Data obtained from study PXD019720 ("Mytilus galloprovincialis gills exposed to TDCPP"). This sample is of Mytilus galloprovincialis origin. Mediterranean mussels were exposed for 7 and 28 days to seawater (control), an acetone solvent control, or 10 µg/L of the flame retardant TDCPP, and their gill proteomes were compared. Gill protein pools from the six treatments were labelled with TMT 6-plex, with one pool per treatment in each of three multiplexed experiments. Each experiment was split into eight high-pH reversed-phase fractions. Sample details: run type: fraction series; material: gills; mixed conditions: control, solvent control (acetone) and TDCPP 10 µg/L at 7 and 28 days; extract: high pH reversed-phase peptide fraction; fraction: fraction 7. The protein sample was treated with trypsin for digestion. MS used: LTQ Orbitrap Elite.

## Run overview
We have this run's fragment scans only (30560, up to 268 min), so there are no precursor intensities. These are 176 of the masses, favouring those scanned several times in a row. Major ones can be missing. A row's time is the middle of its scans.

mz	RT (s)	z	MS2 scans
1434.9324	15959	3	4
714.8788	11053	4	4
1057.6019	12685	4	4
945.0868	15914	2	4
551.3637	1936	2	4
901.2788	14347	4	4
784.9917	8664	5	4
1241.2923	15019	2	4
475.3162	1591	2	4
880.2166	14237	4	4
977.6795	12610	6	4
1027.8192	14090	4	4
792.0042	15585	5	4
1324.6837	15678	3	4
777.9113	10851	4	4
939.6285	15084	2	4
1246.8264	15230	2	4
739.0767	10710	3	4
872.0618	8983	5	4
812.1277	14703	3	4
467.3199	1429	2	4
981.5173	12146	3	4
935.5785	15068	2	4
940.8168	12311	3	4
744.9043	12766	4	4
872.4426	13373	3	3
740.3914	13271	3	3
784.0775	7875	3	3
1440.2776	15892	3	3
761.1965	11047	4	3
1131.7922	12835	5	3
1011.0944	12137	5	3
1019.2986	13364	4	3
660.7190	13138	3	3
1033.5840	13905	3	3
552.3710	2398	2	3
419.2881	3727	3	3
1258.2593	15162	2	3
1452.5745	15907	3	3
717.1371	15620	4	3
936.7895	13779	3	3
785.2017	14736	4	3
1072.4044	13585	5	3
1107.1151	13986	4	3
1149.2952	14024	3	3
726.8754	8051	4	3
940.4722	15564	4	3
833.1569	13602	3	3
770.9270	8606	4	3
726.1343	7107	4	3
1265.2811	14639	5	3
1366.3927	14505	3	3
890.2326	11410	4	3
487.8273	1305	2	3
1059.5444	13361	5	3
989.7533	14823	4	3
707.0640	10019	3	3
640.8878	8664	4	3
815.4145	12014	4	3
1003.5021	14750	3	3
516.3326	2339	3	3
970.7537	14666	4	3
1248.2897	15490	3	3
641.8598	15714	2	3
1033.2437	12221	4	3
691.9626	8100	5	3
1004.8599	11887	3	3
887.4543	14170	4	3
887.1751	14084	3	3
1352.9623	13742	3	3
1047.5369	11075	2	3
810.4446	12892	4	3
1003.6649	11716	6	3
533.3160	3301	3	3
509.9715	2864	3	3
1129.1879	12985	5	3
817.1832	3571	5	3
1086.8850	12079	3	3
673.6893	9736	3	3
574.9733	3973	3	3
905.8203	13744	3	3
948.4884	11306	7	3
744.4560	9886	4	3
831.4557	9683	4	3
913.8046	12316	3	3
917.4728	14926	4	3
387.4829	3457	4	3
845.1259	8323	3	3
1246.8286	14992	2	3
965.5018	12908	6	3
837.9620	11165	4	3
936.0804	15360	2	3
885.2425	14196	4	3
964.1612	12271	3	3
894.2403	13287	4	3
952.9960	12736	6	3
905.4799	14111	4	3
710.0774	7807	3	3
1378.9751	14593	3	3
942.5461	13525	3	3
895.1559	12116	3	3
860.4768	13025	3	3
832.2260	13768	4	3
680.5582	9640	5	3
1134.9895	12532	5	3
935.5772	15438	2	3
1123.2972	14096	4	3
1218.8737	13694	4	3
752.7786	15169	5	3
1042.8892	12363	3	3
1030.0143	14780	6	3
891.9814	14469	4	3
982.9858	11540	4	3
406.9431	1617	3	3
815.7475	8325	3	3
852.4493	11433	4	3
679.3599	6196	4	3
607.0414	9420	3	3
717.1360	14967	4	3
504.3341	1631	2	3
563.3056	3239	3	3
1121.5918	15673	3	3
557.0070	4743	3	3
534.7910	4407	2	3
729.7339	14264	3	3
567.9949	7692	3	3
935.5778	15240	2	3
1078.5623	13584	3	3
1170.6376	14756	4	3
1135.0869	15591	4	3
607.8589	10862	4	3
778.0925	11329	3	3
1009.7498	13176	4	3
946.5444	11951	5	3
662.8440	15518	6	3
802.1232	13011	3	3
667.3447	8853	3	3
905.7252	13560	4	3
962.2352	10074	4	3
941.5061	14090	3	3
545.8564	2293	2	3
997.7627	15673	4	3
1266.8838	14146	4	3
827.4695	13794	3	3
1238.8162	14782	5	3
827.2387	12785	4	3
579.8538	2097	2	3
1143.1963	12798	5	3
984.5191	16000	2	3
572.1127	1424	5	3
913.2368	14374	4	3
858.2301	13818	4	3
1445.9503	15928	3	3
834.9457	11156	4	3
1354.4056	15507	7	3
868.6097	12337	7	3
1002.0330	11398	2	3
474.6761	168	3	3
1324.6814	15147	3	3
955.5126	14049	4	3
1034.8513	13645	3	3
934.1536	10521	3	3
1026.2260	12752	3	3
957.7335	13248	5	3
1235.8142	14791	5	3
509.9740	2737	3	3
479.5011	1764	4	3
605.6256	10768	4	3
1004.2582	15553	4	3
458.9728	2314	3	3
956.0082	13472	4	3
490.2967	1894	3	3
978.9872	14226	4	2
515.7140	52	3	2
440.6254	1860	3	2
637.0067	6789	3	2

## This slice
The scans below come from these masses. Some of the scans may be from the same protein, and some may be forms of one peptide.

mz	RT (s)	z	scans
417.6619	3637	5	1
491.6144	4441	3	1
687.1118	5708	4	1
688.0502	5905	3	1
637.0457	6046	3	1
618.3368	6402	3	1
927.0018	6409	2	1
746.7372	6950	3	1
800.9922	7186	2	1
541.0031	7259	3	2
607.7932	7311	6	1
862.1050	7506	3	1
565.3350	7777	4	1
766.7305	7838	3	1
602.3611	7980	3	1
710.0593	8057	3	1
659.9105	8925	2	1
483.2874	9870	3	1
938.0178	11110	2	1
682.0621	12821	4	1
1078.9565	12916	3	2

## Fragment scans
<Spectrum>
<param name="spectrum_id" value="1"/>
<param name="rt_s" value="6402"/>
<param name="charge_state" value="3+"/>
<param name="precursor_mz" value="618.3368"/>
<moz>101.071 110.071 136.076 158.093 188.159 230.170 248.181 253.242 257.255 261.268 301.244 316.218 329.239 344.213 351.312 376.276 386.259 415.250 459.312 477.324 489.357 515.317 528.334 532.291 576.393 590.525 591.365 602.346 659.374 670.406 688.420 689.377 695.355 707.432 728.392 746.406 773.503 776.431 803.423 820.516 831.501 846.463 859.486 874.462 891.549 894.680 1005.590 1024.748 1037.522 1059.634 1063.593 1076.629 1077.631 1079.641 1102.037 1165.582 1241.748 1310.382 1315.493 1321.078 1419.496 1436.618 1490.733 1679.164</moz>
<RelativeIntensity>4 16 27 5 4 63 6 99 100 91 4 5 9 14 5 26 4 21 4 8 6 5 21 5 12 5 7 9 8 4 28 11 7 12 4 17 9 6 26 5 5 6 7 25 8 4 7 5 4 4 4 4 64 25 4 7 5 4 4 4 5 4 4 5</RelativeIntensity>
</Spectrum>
Peptide: (+229.16)-VWSSNAYQPNTK(+229.16) - 0.99
Protein: Uncharacterized protein (MGAL_10B009204, A0A8B6ENC1)
Peak annotations:
101.071,imm. Q
136.076,imm. Y
230.170,cleaved tag
301.244,a1
329.239,b1
376.276,y1
459.312,y2-H2O
477.324,y2
515.317,b2
591.365,y3
602.346,b3
670.406,y4-H2O
688.420,y4
689.377,b4
803.423,b5
846.463,a6
874.462,b6
1037.522,b7
1165.582,b8

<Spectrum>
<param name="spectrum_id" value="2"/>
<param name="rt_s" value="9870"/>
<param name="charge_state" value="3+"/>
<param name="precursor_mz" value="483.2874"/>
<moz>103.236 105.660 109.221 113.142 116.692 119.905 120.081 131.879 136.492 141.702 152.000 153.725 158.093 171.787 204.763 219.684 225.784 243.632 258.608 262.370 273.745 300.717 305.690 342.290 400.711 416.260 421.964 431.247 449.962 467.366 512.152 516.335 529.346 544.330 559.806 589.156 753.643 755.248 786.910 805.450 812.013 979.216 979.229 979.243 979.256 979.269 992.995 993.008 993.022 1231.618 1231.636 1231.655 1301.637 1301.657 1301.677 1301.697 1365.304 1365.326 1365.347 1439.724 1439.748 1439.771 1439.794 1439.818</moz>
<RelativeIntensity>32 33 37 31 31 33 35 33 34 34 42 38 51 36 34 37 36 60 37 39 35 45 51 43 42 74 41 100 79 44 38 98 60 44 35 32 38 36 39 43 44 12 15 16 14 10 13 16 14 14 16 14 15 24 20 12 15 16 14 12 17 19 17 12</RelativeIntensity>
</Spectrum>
Peptide: (+229.16)-SNLVFELGLAR - 0.98
Protein: Uncharacterized protein (MGAL_10B009204, A0A8B6ENC1)
Peak annotations:
120.081,imm. F
158.093,y1-NH3
416.260,y4
431.247,b2
516.335,a3
529.346,y5
544.330,b3
805.450,y7

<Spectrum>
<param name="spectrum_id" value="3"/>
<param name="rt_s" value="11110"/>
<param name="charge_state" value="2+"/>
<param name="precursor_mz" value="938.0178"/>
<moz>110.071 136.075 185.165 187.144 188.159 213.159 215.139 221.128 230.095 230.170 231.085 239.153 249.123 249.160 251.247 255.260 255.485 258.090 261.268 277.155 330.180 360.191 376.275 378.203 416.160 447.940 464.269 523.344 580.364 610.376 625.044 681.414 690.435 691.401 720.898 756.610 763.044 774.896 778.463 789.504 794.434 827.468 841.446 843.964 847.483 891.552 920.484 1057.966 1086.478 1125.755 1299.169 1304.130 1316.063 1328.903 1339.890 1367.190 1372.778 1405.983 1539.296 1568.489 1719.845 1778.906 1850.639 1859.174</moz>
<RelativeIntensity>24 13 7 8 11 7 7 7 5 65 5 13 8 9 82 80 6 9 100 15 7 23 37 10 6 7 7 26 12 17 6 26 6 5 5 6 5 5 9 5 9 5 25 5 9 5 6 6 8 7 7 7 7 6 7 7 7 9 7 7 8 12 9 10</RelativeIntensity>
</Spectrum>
Peptide: LYTLVTFVPC(+57.02)ASFK(+229.16) - 0.99
Protein: Large ribosomal subunit protein eL31 (MGAL_10B053997, A0A8B6G8H6)
Peak annotations:
136.075,imm. Y
230.170,cleaved tag
249.160,a2
277.155,b2
360.191,b3-H2O
376.275,y1
378.203,b3
416.160,internal PC(+57.02)AS
523.344,y2
610.376,y3
681.414,y4
691.401,b6
841.446,y5
920.484,y6-H2O

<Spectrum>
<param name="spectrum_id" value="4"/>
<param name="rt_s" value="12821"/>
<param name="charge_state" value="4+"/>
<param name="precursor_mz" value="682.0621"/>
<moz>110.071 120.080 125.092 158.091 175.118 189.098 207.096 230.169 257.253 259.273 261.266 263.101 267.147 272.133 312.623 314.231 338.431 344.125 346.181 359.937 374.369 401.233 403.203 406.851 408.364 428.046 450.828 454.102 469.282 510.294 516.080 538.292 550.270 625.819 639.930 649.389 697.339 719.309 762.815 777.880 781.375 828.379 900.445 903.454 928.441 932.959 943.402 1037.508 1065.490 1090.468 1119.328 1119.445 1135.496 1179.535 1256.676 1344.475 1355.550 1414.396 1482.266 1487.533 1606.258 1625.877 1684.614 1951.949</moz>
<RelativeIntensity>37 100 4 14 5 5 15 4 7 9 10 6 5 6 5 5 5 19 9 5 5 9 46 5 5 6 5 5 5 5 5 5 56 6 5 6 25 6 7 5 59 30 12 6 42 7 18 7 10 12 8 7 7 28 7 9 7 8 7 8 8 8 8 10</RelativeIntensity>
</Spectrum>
Peptide: (+229.16)-GGGHGADFHNPMDIFDMFFGGGGR - 0.99
Protein: DnaJ homolog subfamily A member 1 (MGAL_10B072769, A0A8B6BTV6)
Peak annotations:
110.071,imm. H
120.080,imm. F
158.091,y1-NH3
175.118,y1
230.169,cleaved tag
263.101,internal DF
272.133,y3-NH3
344.125,internal PMD
346.181,y4
401.233,b3
403.203,y5
510.294,a4
538.292,b4
550.270,y6
697.339,y7
781.375,b7
828.379,y8
900.445,a8
928.441,b8
943.402,y9
1037.508,a9
1065.490,b9
1090.468,y10
1179.535,b10

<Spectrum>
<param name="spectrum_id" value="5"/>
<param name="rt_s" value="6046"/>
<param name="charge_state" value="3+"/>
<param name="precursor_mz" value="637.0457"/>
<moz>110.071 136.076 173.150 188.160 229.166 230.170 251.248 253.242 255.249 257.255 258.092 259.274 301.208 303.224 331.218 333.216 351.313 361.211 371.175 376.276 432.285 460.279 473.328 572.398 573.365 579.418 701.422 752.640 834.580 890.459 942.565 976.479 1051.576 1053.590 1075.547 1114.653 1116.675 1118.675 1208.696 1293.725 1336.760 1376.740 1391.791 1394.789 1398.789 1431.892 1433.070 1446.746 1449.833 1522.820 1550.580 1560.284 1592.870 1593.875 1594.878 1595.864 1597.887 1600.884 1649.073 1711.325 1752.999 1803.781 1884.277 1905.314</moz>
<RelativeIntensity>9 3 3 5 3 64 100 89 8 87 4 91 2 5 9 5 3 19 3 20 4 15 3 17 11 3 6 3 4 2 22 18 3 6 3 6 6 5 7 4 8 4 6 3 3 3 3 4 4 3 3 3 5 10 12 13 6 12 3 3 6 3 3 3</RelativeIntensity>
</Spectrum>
Peptide: (+229.16)-MVLQC(+57.02)DVTK(+229.16)K(+229.16) - 0.99
Protein: Dynein heavy chain, axonemal (MGAL_10B063050, A0A8B6DPS1)
Peak annotations:
230.170,cleaved tag
333.216,a1
361.211,b1
376.276,y1
432.285,a2
460.279,b2
573.365,b3
701.422,b4
834.580,y3
976.479,b6
1075.547,b7
1208.696,y6
1336.760,y7

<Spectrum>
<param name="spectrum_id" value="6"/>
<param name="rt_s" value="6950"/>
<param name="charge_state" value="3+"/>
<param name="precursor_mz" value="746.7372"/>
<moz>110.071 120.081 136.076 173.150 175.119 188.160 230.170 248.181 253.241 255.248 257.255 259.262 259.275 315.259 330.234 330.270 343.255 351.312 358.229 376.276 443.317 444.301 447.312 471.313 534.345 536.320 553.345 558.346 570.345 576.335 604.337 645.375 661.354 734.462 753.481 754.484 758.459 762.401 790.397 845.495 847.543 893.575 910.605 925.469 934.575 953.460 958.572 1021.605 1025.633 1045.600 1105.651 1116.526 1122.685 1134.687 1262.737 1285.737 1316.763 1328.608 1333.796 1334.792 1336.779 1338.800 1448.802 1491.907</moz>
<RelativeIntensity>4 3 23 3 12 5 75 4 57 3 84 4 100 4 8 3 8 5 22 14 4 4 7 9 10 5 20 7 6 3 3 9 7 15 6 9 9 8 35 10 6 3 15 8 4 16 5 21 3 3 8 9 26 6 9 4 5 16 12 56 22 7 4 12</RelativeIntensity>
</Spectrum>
Peptide: (+229.16)-LTC(+57.02)GEYYPDK(+229.16)PPIAR - 0.99
Protein: Ubiquitin-conjugating enzyme E2 variant (MGAL_10B016282, A0A8B6BF35)
Peak annotations:
136.076,imm. Y
175.119,y1
230.170,cleaved tag
315.259,a1
343.255,b1
444.301,b2
536.320,y5-NH3
553.345,y5
570.345,internal PDK(+229.16)
576.335,a3
604.337,b3
661.354,b4
762.401,a5
790.397,b5
893.575,y6-NH3
910.605,y6
925.469,a6
953.460,b6
1025.633,y7
1105.651,y8-NH3
1116.526,b7
1122.685,y8
1285.737,y9
1328.608,b9
1448.802,y10

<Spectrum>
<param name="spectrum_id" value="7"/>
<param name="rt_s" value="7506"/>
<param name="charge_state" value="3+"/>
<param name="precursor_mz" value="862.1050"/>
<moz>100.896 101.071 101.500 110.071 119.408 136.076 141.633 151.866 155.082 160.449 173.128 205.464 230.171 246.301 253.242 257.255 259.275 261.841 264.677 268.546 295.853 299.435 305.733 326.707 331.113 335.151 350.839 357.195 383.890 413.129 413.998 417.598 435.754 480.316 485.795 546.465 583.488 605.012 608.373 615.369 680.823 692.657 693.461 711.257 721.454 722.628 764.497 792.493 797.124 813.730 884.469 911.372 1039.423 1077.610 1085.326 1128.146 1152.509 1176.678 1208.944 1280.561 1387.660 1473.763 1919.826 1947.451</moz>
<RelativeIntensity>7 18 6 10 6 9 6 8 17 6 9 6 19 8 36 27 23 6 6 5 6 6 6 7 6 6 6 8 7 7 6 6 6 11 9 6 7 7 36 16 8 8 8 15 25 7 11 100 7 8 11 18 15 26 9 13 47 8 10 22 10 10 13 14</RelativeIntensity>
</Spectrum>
Peptide: (+229.16)-IHQLAPGMVQQIQTVC(+57.02)SEC(+57.02)R - 0.99
Protein: DnaJ homolog subfamily A member 1 (MGAL_10B072769, A0A8B6BTV6)
Peak annotations:
101.071,imm. Q
110.071,imm. H
155.082,internal PG
230.171,cleaved tag
335.151,y2
480.316,b2
608.373,b3
693.461,a4
711.257,y5
721.454,b4
764.497,a5
792.493,b5
911.372,y7
1039.423,y8
1077.610,b8
1152.509,y9
1176.678,b9
1280.561,y10

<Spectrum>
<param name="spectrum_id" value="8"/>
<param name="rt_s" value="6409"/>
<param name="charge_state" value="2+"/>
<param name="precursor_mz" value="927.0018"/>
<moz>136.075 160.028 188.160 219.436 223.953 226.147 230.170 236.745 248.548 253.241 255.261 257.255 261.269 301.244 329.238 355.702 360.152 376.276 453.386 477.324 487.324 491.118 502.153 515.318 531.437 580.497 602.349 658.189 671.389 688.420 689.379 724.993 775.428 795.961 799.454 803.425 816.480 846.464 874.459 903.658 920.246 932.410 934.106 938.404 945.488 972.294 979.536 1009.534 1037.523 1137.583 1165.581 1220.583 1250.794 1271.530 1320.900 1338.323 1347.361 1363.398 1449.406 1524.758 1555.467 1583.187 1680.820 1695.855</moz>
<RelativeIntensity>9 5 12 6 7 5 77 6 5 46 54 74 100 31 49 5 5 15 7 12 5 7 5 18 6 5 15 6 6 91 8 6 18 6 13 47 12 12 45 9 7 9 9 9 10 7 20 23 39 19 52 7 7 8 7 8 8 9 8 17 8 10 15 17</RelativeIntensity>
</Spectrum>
Same neutral mass as scan 1, in a different charge state and at about the same time. Shared peaks include scan 1's b4, b5, b6, b7, b8, y1, y2 and y4.
Peptide: (+229.16)-VWSSNAYQPNTK(+229.16) - 0.99
Protein: Uncharacterized protein (MGAL_10B009204, A0A8B6ENC1)
Peak annotations:
136.075,imm. Y
230.170,cleaved tag
301.244,a1
329.238,b1
360.152,internal SSNA
376.276,y1
477.324,y2
487.324,a2
515.318,b2
602.349,b3
671.389,y4-NH3
688.420,y4
689.379,b4
775.428,a5
799.454,y5-NH3
803.425,b5
816.480,y5
846.464,a6
874.459,b6
979.536,y6
1009.534,a7
1037.523,b7
1137.583,a8
1165.581,b8
1524.758,y11

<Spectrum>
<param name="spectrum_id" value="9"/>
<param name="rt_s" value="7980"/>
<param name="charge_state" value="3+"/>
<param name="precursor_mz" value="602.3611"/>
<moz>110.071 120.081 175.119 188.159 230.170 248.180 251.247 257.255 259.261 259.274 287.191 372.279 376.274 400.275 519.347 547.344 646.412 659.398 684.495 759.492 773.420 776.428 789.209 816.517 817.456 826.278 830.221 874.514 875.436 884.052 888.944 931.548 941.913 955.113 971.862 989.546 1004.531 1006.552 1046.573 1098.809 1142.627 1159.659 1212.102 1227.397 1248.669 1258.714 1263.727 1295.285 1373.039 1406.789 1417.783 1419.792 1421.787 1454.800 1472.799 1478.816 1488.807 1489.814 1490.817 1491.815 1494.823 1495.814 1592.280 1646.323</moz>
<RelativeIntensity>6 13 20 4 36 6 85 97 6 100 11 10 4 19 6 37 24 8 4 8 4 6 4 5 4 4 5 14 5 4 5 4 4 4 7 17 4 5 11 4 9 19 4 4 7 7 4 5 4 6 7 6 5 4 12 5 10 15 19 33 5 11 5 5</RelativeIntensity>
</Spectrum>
Peptide: (+229.16)-GLFVIDDK(+229.16)GNLR - 0.99
Protein: thioredoxin-dependent peroxiredoxin (MGAL_10B024559, A0A8B6FK09)
Peak annotations:
120.081,imm. F
175.119,y1
230.170,cleaved tag
287.191,b1
372.279,a2
400.275,b2
519.347,a3
547.344,b3
646.412,b4
759.492,b5
816.517,y5
874.514,b6
931.548,y6
989.546,b7
1046.573,y7
1142.627,y8-NH3
1159.659,y8
1258.714,y9

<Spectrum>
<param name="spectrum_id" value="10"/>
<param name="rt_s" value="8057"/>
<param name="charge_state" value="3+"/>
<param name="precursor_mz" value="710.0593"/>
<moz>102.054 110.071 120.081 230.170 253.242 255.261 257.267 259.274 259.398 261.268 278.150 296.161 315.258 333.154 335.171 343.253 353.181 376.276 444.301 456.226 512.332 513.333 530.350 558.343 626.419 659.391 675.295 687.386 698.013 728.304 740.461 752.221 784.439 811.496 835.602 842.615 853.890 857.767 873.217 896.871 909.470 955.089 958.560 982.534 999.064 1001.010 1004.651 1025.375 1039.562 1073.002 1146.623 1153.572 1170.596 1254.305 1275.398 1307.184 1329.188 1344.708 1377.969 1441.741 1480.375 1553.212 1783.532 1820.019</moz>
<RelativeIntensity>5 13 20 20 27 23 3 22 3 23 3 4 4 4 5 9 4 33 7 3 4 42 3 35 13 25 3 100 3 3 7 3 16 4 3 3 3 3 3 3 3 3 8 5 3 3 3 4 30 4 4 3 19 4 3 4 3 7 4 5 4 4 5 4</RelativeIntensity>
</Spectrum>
Peptide: (+229.16)-ITNEPPTGMFANLHK(+229.16) - 0.99
Protein: Dynein heavy chain, axonemal (MGAL_10B063050, A0A8B6DPS1)
Peak annotations:
102.054,imm. E
110.071,imm. H
120.081,imm. F
230.170,cleaved tag
278.150,internal PPT-H2O
296.161,internal PPT
315.258,a1
333.154,internal FAN
343.253,b1
353.181,internal PPTG
376.276,y1
444.301,b2
513.333,y2
530.350,a3
558.343,b3
626.419,y3
659.391,a4
687.386,b4
740.461,y4
784.439,b5
811.496,y5
958.560,y6
982.534,b7
1039.562,b8
1146.623,y8
1153.572,b9-NH3
1170.596,b9
1344.708,y10

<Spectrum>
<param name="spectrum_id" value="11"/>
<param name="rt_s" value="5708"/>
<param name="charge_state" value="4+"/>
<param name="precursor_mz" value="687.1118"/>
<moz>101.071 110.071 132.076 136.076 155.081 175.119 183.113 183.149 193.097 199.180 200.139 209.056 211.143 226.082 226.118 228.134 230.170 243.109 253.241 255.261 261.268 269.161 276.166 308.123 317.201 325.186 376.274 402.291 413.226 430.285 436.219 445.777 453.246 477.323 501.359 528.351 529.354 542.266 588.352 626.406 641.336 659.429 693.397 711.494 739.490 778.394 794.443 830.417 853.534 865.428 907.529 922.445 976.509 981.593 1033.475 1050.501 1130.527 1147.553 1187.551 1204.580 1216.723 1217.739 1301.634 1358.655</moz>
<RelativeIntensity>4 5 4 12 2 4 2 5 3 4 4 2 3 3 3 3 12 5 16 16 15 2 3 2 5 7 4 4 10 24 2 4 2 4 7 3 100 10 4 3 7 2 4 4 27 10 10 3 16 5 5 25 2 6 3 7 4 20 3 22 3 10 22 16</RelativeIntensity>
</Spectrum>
Peptide: (+229.16)-SIVPINQVSGYGPGPQGSHVEHTR - 0.99
Protein: Uncharacterized protein (MGAL_10B059427, A0A8B6BHI6)
Peak annotations:
101.071,imm. Q
110.071,imm. H
136.076,imm. Y
155.081,internal GP
175.119,y1
183.149,internal PI-CO
200.139,internal IN-CO
211.143,internal PI
226.118,internal PQ
228.134,internal IN
230.170,cleaved tag
243.109,internal NQ
276.166,y2
308.123,internal SGY
317.201,b1
325.186,internal PIN
402.291,a2
413.226,y3
430.285,b2
453.246,internal PINQ
501.359,a3
529.354,b3
542.266,y4
626.406,b4
641.336,y5
711.494,a5
739.490,b5
778.394,y6
853.534,b6
865.428,y7
922.445,y8
981.593,b7
1033.475,y9-NH3
1050.501,y9
1130.527,y10-NH3
1147.553,y10
1187.551,y11-NH3
1204.580,y11
1301.634,y12
1358.655,y13

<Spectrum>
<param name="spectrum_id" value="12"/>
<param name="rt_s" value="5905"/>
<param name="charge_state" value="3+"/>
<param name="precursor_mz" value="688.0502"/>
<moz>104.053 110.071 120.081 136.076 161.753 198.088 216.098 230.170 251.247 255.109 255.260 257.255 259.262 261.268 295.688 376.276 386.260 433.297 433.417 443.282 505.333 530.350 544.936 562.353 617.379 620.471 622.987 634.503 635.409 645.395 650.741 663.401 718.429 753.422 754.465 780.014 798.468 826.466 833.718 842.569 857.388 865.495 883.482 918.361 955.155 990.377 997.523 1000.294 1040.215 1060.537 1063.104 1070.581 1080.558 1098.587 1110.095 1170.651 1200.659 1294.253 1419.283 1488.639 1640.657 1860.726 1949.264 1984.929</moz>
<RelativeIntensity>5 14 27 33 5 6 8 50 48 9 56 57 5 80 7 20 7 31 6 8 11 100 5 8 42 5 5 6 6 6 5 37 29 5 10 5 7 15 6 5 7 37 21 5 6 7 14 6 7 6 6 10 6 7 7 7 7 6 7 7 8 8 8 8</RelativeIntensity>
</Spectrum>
Peptide: FK(+229.16)GTYGNTVFTSPGK(+229.16) - 0.99
Protein: Uncharacterized protein (MGAL_10B009204, A0A8B6ENC1)
Peak annotations:
120.081,imm. F
136.076,imm. Y
198.088,internal NT-H2O
216.098,internal NT
230.170,cleaved tag
376.276,y1
433.297,y2
505.333,b2
530.350,y3
562.353,b3
617.379,y4
635.409,a4
645.395,b4-H2O
663.401,b4
718.429,y5
798.468,a5
826.466,b5
865.495,y6
883.482,b6
997.523,b7
1070.581,a8
1080.558,b8-H2O
1098.587,b8

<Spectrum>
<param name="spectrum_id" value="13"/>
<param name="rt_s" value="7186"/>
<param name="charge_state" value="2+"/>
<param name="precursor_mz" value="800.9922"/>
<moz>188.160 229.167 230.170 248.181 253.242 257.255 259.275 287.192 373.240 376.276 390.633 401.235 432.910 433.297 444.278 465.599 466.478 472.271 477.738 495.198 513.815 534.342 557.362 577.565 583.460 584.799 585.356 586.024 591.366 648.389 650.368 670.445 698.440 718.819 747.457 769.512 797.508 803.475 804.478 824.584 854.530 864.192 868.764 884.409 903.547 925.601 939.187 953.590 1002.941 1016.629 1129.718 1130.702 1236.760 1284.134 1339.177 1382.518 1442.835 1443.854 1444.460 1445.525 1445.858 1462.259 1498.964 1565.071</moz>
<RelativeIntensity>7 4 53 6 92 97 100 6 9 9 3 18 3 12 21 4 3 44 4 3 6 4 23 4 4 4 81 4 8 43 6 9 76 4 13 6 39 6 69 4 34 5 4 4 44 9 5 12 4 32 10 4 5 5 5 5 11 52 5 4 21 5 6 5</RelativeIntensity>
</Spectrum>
Peptide: (+229.16)-GNALLVGVGGTGK(+229.16) - 0.99
Protein: Dynein heavy chain, axonemal (MGAL_10B071738, A0A8B6E1I1)
Peak annotations:
230.170,cleaved tag
287.192,b1
373.240,a2
376.276,y1
401.235,b2
433.297,y2
444.278,a3
472.271,b3
534.342,y3
557.362,a4
585.356,b4
591.366,y4
648.389,y5
670.445,a5
698.440,b5
747.457,y6
769.512,a6
797.508,b6
804.478,y7
854.530,b7
903.547,y8
925.601,a8
953.590,b8
1016.629,y9
1129.718,y10

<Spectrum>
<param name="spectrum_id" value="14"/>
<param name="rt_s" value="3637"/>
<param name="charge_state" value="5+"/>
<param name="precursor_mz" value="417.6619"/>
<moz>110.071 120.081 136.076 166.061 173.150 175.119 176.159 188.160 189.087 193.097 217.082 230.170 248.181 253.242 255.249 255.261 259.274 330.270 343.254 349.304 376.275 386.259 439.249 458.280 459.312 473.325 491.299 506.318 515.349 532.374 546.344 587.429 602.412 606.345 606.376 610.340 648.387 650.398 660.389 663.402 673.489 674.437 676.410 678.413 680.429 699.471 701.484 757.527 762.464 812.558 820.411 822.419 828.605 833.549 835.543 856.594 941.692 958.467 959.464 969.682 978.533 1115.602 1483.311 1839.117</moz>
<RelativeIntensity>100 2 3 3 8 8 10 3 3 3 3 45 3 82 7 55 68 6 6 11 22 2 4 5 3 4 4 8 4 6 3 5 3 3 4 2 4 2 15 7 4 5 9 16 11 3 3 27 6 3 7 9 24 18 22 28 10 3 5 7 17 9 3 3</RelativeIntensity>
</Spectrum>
Peptide: (+229.16)-K(+229.16)IGVLHTDTEK(+229.16)R - 0.99
Protein: C1q domain-containing protein (MGAL_10B091355, A0A8B6CVW1)
Peak annotations:
110.071,imm. H
175.119,y1
230.170,cleaved tag
439.249,y5²⁺
515.349,y2-NH3
532.374,y2
587.429,b1
757.527,b3
762.464,y4
828.605,a4
856.594,b4
941.692,a5
969.682,b5
978.533,y6
1115.602,y7

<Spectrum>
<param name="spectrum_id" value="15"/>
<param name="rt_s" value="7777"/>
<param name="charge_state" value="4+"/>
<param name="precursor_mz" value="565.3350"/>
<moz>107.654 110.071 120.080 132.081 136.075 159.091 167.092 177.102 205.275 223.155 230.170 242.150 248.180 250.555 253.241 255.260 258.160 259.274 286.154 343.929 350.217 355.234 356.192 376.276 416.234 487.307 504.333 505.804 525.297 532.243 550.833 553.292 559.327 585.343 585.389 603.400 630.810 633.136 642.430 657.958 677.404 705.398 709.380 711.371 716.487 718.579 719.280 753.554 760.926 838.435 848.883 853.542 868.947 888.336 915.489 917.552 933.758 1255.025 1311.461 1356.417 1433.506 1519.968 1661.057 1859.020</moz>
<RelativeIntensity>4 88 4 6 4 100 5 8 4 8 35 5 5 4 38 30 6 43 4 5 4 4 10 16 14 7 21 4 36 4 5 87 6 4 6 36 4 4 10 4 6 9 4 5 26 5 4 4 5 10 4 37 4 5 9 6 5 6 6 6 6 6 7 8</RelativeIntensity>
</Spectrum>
Peptide: (+229.16)-EGHWVILQNVHLVQK(+229.16) - 0.99
Protein: Dynein heavy chain, axonemal (MGAL_10B063050, A0A8B6DPS1)
Peak annotations:
110.071,imm. H
159.091,imm. W
230.170,cleaved tag
242.150,internal LQ
258.160,internal WV-CO
286.154,internal WV
350.217,internal VHL
355.234,internal ILQ
356.192,internal LQN
376.276,y1
416.234,b2
487.307,y2-NH3
504.333,y2
525.297,a3
553.292,b3
585.389,y3-H2O
603.400,y3
716.487,y4
838.435,b5
853.542,y5

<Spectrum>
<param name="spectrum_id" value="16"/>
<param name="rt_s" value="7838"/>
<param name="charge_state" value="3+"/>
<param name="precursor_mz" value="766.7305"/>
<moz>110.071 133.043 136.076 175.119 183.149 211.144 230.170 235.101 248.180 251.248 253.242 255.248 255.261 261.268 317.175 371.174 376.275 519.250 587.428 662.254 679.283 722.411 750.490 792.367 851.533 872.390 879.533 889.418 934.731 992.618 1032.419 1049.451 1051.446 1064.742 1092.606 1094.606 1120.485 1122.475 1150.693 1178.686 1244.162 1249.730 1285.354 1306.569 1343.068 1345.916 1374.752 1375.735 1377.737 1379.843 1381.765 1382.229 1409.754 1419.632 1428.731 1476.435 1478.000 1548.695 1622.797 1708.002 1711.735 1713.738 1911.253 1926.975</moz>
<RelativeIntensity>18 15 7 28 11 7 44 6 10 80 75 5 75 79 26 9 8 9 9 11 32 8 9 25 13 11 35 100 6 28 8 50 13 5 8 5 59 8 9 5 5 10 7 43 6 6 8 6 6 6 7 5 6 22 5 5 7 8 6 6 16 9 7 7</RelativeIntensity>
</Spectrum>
Peptide: (+229.16)-K(+229.16)YELWAC(+57.02)PLC(+57.02)NTER - 0.99
Protein: Tripartite motif-containing protein 36 (MGAL_10B038117, A0A8B6FRK6)
Peak annotations:
133.043,imm. C(cam)
136.076,imm. Y
175.119,y1
183.149,internal PL-CO
211.144,internal PL
230.170,cleaved tag
371.174,internal C(+57.02)PL
519.250,y4
587.428,b1
662.254,y5-NH3
679.283,y5
750.490,b2
792.367,y6
851.533,a3
872.390,y7-NH3
879.533,b3
889.418,y7
992.618,b4
1032.419,y8-NH3
1049.451,y8
1120.485,y9
1150.693,a5
1178.686,b5
1249.730,b6
1306.569,y10
1381.765,a7
1409.754,b7
1548.695,y12

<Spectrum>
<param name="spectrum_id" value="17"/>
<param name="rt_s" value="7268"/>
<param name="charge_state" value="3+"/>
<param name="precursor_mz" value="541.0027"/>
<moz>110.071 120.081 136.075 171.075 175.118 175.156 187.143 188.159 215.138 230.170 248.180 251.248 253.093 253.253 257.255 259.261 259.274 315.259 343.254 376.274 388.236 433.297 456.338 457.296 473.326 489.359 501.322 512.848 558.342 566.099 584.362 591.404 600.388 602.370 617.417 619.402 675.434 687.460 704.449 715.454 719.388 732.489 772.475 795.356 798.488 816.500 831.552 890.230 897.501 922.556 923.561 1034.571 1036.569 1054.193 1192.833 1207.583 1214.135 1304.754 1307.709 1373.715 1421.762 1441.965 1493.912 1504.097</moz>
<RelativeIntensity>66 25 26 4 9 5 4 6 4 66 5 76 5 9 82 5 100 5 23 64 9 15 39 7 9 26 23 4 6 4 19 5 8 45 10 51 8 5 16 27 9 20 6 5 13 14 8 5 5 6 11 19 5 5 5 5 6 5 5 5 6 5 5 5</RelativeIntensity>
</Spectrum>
Peptide: (+229.16)-GTLTLTTSQLK(+229.16) - 0.99
Protein: Uncharacterized protein (MGAL_10B009204, A0A8B6ENC1)
Peak annotations:
230.170,cleaved tag
376.274,y1
388.236,b2
473.326,a3
489.359,y2
501.322,b3
584.362,b4-H2O
600.388,y3-NH3
602.370,b4
617.417,y3
687.460,a5
704.449,y4
715.454,b5
798.488,b6-H2O
816.500,b6

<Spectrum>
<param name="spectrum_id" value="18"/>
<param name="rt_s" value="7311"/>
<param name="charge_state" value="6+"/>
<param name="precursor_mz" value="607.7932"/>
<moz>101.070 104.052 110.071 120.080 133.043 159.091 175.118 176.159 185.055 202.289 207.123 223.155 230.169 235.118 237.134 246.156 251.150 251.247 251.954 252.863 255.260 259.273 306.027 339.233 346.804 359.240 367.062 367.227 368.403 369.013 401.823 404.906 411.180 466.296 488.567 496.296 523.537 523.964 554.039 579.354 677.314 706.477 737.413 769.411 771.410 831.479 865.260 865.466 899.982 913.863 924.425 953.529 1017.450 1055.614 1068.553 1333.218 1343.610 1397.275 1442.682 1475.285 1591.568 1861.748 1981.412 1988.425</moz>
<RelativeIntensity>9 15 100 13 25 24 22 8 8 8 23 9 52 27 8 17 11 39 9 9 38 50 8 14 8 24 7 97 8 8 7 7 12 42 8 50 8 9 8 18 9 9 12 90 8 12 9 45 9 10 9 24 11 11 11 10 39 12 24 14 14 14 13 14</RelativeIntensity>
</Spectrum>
Peptide: (+229.16)-HVVDGQPHAWSMIC(+57.02)SQHVDC(+57.02)DAIC(+57.02)LHIAR - 0.90
Protein: Uncharacterized protein (MGAL_10B009204, A0A8B6ENC1)
Peak annotations:
101.070,imm. Q
104.052,imm. M
110.071,imm. H
133.043,imm. C(cam)
159.091,imm. W
175.118,y1
207.123,internal PH-CO
223.155,internal LH-CO
230.169,cleaved tag
235.118,internal PH
237.134,internal HV
246.156,y2
251.150,internal LH
339.233,a1
359.240,y3
367.227,b1
411.180,internal C(+57.02)LH
466.296,b2
496.296,y4
737.413,b5
769.411,y6
865.466,b6
953.529,y8
1068.553,y9
1343.610,y11
1442.682,y12

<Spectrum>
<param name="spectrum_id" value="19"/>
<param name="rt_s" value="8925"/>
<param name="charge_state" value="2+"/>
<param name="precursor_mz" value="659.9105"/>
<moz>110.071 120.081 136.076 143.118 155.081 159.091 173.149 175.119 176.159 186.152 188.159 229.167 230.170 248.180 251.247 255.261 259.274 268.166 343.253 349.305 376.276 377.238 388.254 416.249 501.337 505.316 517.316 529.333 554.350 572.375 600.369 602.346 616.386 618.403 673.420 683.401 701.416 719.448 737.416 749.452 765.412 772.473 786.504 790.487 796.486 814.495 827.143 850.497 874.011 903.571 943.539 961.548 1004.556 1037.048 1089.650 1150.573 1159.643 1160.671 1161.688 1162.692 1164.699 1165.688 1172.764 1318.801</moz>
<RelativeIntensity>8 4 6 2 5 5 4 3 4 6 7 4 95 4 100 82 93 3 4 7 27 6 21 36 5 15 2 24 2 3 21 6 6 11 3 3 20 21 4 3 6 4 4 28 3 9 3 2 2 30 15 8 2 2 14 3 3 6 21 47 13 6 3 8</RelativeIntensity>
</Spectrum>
Peptide: (+229.16)-WLATLEK(+229.16) - 0.98
Protein: Dynein heavy chain, axonemal (MGAL_10B063050, A0A8B6DPS1)
Peak annotations:
159.091,imm. W
230.170,cleaved tag
376.276,y1
388.254,a1
416.249,b1
501.337,a2
505.316,y2
529.333,b2
572.375,a3
600.369,b3
618.403,y3
673.420,a4
683.401,b4-H2O
701.416,b4
719.448,y4
772.473,y5-H2O
786.504,a5
790.487,y5
796.486,b5-H2O
814.495,b5
903.571,y6
943.539,b6

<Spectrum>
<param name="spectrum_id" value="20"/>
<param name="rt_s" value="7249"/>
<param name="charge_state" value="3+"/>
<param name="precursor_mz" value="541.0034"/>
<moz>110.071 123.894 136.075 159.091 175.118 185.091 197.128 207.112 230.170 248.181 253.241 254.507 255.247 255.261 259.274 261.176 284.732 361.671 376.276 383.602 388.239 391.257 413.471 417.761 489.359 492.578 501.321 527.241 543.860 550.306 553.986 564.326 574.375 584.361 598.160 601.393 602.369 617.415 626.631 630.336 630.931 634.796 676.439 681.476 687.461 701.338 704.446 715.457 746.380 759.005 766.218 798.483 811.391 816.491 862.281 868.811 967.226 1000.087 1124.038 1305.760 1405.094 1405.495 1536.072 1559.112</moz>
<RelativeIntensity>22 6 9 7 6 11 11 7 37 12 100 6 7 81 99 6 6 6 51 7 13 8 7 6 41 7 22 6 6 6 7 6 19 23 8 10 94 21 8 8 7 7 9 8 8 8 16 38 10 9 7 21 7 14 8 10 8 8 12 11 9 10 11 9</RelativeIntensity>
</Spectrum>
Same precursor as scan 17 and at about the same time. Shared peaks include that scan's b3, b4, b5, b6, y1, y2, y3 and y4.
Peptide: (+229.16)-GTLTLTTSQLK(+229.16) - 0.99
Protein: Uncharacterized protein (MGAL_10B009204, A0A8B6ENC1)
Peak annotations:
230.170,cleaved tag
376.276,y1
388.239,b2
489.359,y2
501.321,b3
574.375,a4
584.361,b4-H2O
602.369,b4
617.415,y3
687.461,a5
704.446,y4
715.457,b5
798.483,b6-H2O
816.491,b6

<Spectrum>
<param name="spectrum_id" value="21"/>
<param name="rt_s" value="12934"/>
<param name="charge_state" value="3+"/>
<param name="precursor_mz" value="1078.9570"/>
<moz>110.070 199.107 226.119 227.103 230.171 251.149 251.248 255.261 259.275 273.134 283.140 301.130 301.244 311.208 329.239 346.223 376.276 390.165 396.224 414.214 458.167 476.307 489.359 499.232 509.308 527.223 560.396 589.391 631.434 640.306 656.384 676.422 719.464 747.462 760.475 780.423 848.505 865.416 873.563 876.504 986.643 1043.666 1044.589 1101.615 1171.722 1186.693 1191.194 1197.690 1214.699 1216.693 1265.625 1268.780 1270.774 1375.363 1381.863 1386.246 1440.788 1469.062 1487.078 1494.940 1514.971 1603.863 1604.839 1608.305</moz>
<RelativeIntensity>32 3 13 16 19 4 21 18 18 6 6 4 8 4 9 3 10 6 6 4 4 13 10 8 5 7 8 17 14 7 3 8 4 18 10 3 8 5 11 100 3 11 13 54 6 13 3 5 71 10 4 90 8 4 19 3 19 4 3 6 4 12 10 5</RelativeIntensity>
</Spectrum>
Peptide: (+229.16)-VFISAEPAGLPEYHIIPQGILEAAIK(+229.16) - 0.99
Protein: Dynein heavy chain, axonemal (MGAL_10B063050, A0A8B6DPS1)
Peak annotations:
110.070,imm. H
199.107,internal EP-CO
226.119,internal PQ
227.103,internal EP
230.171,cleaved tag
251.149,internal HI
273.134,internal YH-CO
283.140,internal PQG
301.130,internal YH
301.244,a1
329.239,b1
376.276,y1
390.165,internal PEY
396.224,internal IPQG
414.214,internal YHI
476.307,b2
489.359,y2
509.308,internal PQGIL
527.223,internal PEYH
560.396,y3
589.391,b3
631.434,y4
640.306,internal PEYHI
676.422,b4
719.464,a5
747.462,b5
760.475,y5
848.505,a6
873.563,y6
876.504,b6
986.643,y7
1043.666,y8
1044.589,b8
1101.615,b9
1171.722,y9
1214.699,b10
1268.780,y10
1381.863,y11
1440.788,b12
1494.940,y12
1603.863,b13

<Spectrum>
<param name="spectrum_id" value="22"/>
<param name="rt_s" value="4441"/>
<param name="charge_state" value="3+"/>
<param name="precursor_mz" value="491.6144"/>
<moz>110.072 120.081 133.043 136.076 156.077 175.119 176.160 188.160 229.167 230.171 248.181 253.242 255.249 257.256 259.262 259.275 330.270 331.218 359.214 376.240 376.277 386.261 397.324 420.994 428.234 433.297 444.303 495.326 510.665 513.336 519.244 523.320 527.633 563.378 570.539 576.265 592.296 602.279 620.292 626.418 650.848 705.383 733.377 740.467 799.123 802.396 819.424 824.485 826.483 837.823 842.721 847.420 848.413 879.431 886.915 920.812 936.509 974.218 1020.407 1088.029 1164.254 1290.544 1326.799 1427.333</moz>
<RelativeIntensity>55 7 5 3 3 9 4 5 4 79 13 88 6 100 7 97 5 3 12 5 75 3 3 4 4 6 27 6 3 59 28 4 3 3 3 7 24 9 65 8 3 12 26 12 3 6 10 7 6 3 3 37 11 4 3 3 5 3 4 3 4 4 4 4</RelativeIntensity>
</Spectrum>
Peptide: (+229.16)-EC(+57.02)TINIHK(+229.16) - 0.99
Protein: Large ribosomal subunit protein eL31 (MGAL_10B053997, A0A8B6G8H6)
Peak annotations:
110.072,imm. H
133.043,imm. C(cam)
230.171,cleaved tag
331.218,a1
359.214,b1
376.277,y1
495.326,y2-H2O
513.336,y2
519.244,b2
592.296,a3
602.279,b3-H2O
620.292,b3
626.418,y3
705.383,a4
733.377,b4
740.467,y4
819.424,a5
847.420,b5

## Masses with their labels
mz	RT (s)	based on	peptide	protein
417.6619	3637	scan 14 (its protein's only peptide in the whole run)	(+229.16)-K(+229.16)IGVLHTDTEK(+229.16)R	C1q domain-containing protein (A0A8B6CVW1) (rests on one peptide)
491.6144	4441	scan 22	(+229.16)-EC(+57.02)TINIHK(+229.16)	Large ribosomal subunit protein eL31 (A0A8B6G8H6)
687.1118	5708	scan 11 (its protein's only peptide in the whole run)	(+229.16)-SIVPINQVSGYGPGPQGSHVEHTR	Uncharacterized protein (A0A8B6BHI6) (rests on one peptide)
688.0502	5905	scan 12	FK(+229.16)GTYGNTVFTSPGK(+229.16)	Uncharacterized protein (A0A8B6ENC1)
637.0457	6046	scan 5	(+229.16)-MVLQC(+57.02)DVTK(+229.16)K(+229.16)	Dynein heavy chain, axonemal (A0A8B6DPS1)
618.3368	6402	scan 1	(+229.16)-VWSSNAYQPNTK(+229.16)	Uncharacterized protein (A0A8B6ENC1)
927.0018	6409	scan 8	(+229.16)-VWSSNAYQPNTK(+229.16)	Uncharacterized protein (A0A8B6ENC1)
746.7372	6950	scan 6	(+229.16)-LTC(+57.02)GEYYPDK(+229.16)PPIAR	Ubiquitin-conjugating enzyme E2 variant (A0A8B6BF35)
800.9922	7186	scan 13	(+229.16)-GNALLVGVGGTGK(+229.16)	Dynein heavy chain, axonemal (A0A8B6E1I1)
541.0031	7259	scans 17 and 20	(+229.16)-GTLTLTTSQLK(+229.16)	Uncharacterized protein (A0A8B6ENC1)
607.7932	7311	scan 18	(+229.16)-HVVDGQPHAWSMIC(+57.02)SQHVDC(+57.02)DAIC(+57.02)LHIAR	Uncharacterized protein (A0A8B6ENC1)
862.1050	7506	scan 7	(+229.16)-IHQLAPGMVQQIQTVC(+57.02)SEC(+57.02)R	DnaJ homolog subfamily A member 1 (A0A8B6BTV6)
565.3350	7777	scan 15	(+229.16)-EGHWVILQNVHLVQK(+229.16)	Dynein heavy chain, axonemal (A0A8B6DPS1)
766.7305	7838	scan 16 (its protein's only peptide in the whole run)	(+229.16)-K(+229.16)YELWAC(+57.02)PLC(+57.02)NTER	Tripartite motif-containing protein 36 (A0A8B6FRK6) (rests on one peptide)
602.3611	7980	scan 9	(+229.16)-GLFVIDDK(+229.16)GNLR	thioredoxin-dependent peroxiredoxin (A0A8B6FK09)
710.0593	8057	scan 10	(+229.16)-ITNEPPTGMFANLHK(+229.16)	Dynein heavy chain, axonemal (A0A8B6DPS1)
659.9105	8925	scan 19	(+229.16)-WLATLEK(+229.16)	Dynein heavy chain, axonemal (A0A8B6DPS1)
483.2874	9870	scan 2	(+229.16)-SNLVFELGLAR	Uncharacterized protein (A0A8B6ENC1)
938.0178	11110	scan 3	LYTLVTFVPC(+57.02)ASFK(+229.16)	Large ribosomal subunit protein eL31 (A0A8B6G8H6)
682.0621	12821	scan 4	(+229.16)-GGGHGADFHNPMDIFDMFFGGGGR	DnaJ homolog subfamily A member 1 (A0A8B6BTV6)
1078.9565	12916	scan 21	(+229.16)-VFISAEPAGLPEYHIIPQGILEAAIK(+229.16)	Dynein heavy chain, axonemal (A0A8B6DPS1)

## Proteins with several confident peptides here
- Scans 1, 2, 8, 12, 17, 18 and 20: 5 peptides of Uncharacterized protein (MGAL_10B009204, A0A8B6ENC1). These scans cover residues 8-18, 369-380, 532-546, 564-574 and 582-610 of its 691 residues.
- Scans 3 and 22: 2 peptides of Large ribosomal subunit protein eL31 (MGAL_10B053997, A0A8B6G8H6). These scans cover residues 45-52 and 123-136 of its 146 residues.
- Scans 4 and 7: 2 peptides of DnaJ homolog subfamily A member 1 (MGAL_10B072769, A0A8B6BTV6). These scans cover residues 74-97 and 162-181 of its 400 residues.
- Scans 5, 10, 15, 19 and 21: 5 peptides of Dynein heavy chain, axonemal (MGAL_10B063050, A0A8B6DPS1). These scans cover residues 3928-3949, 3964-4004 and 4352-4361 of its 4464 residues.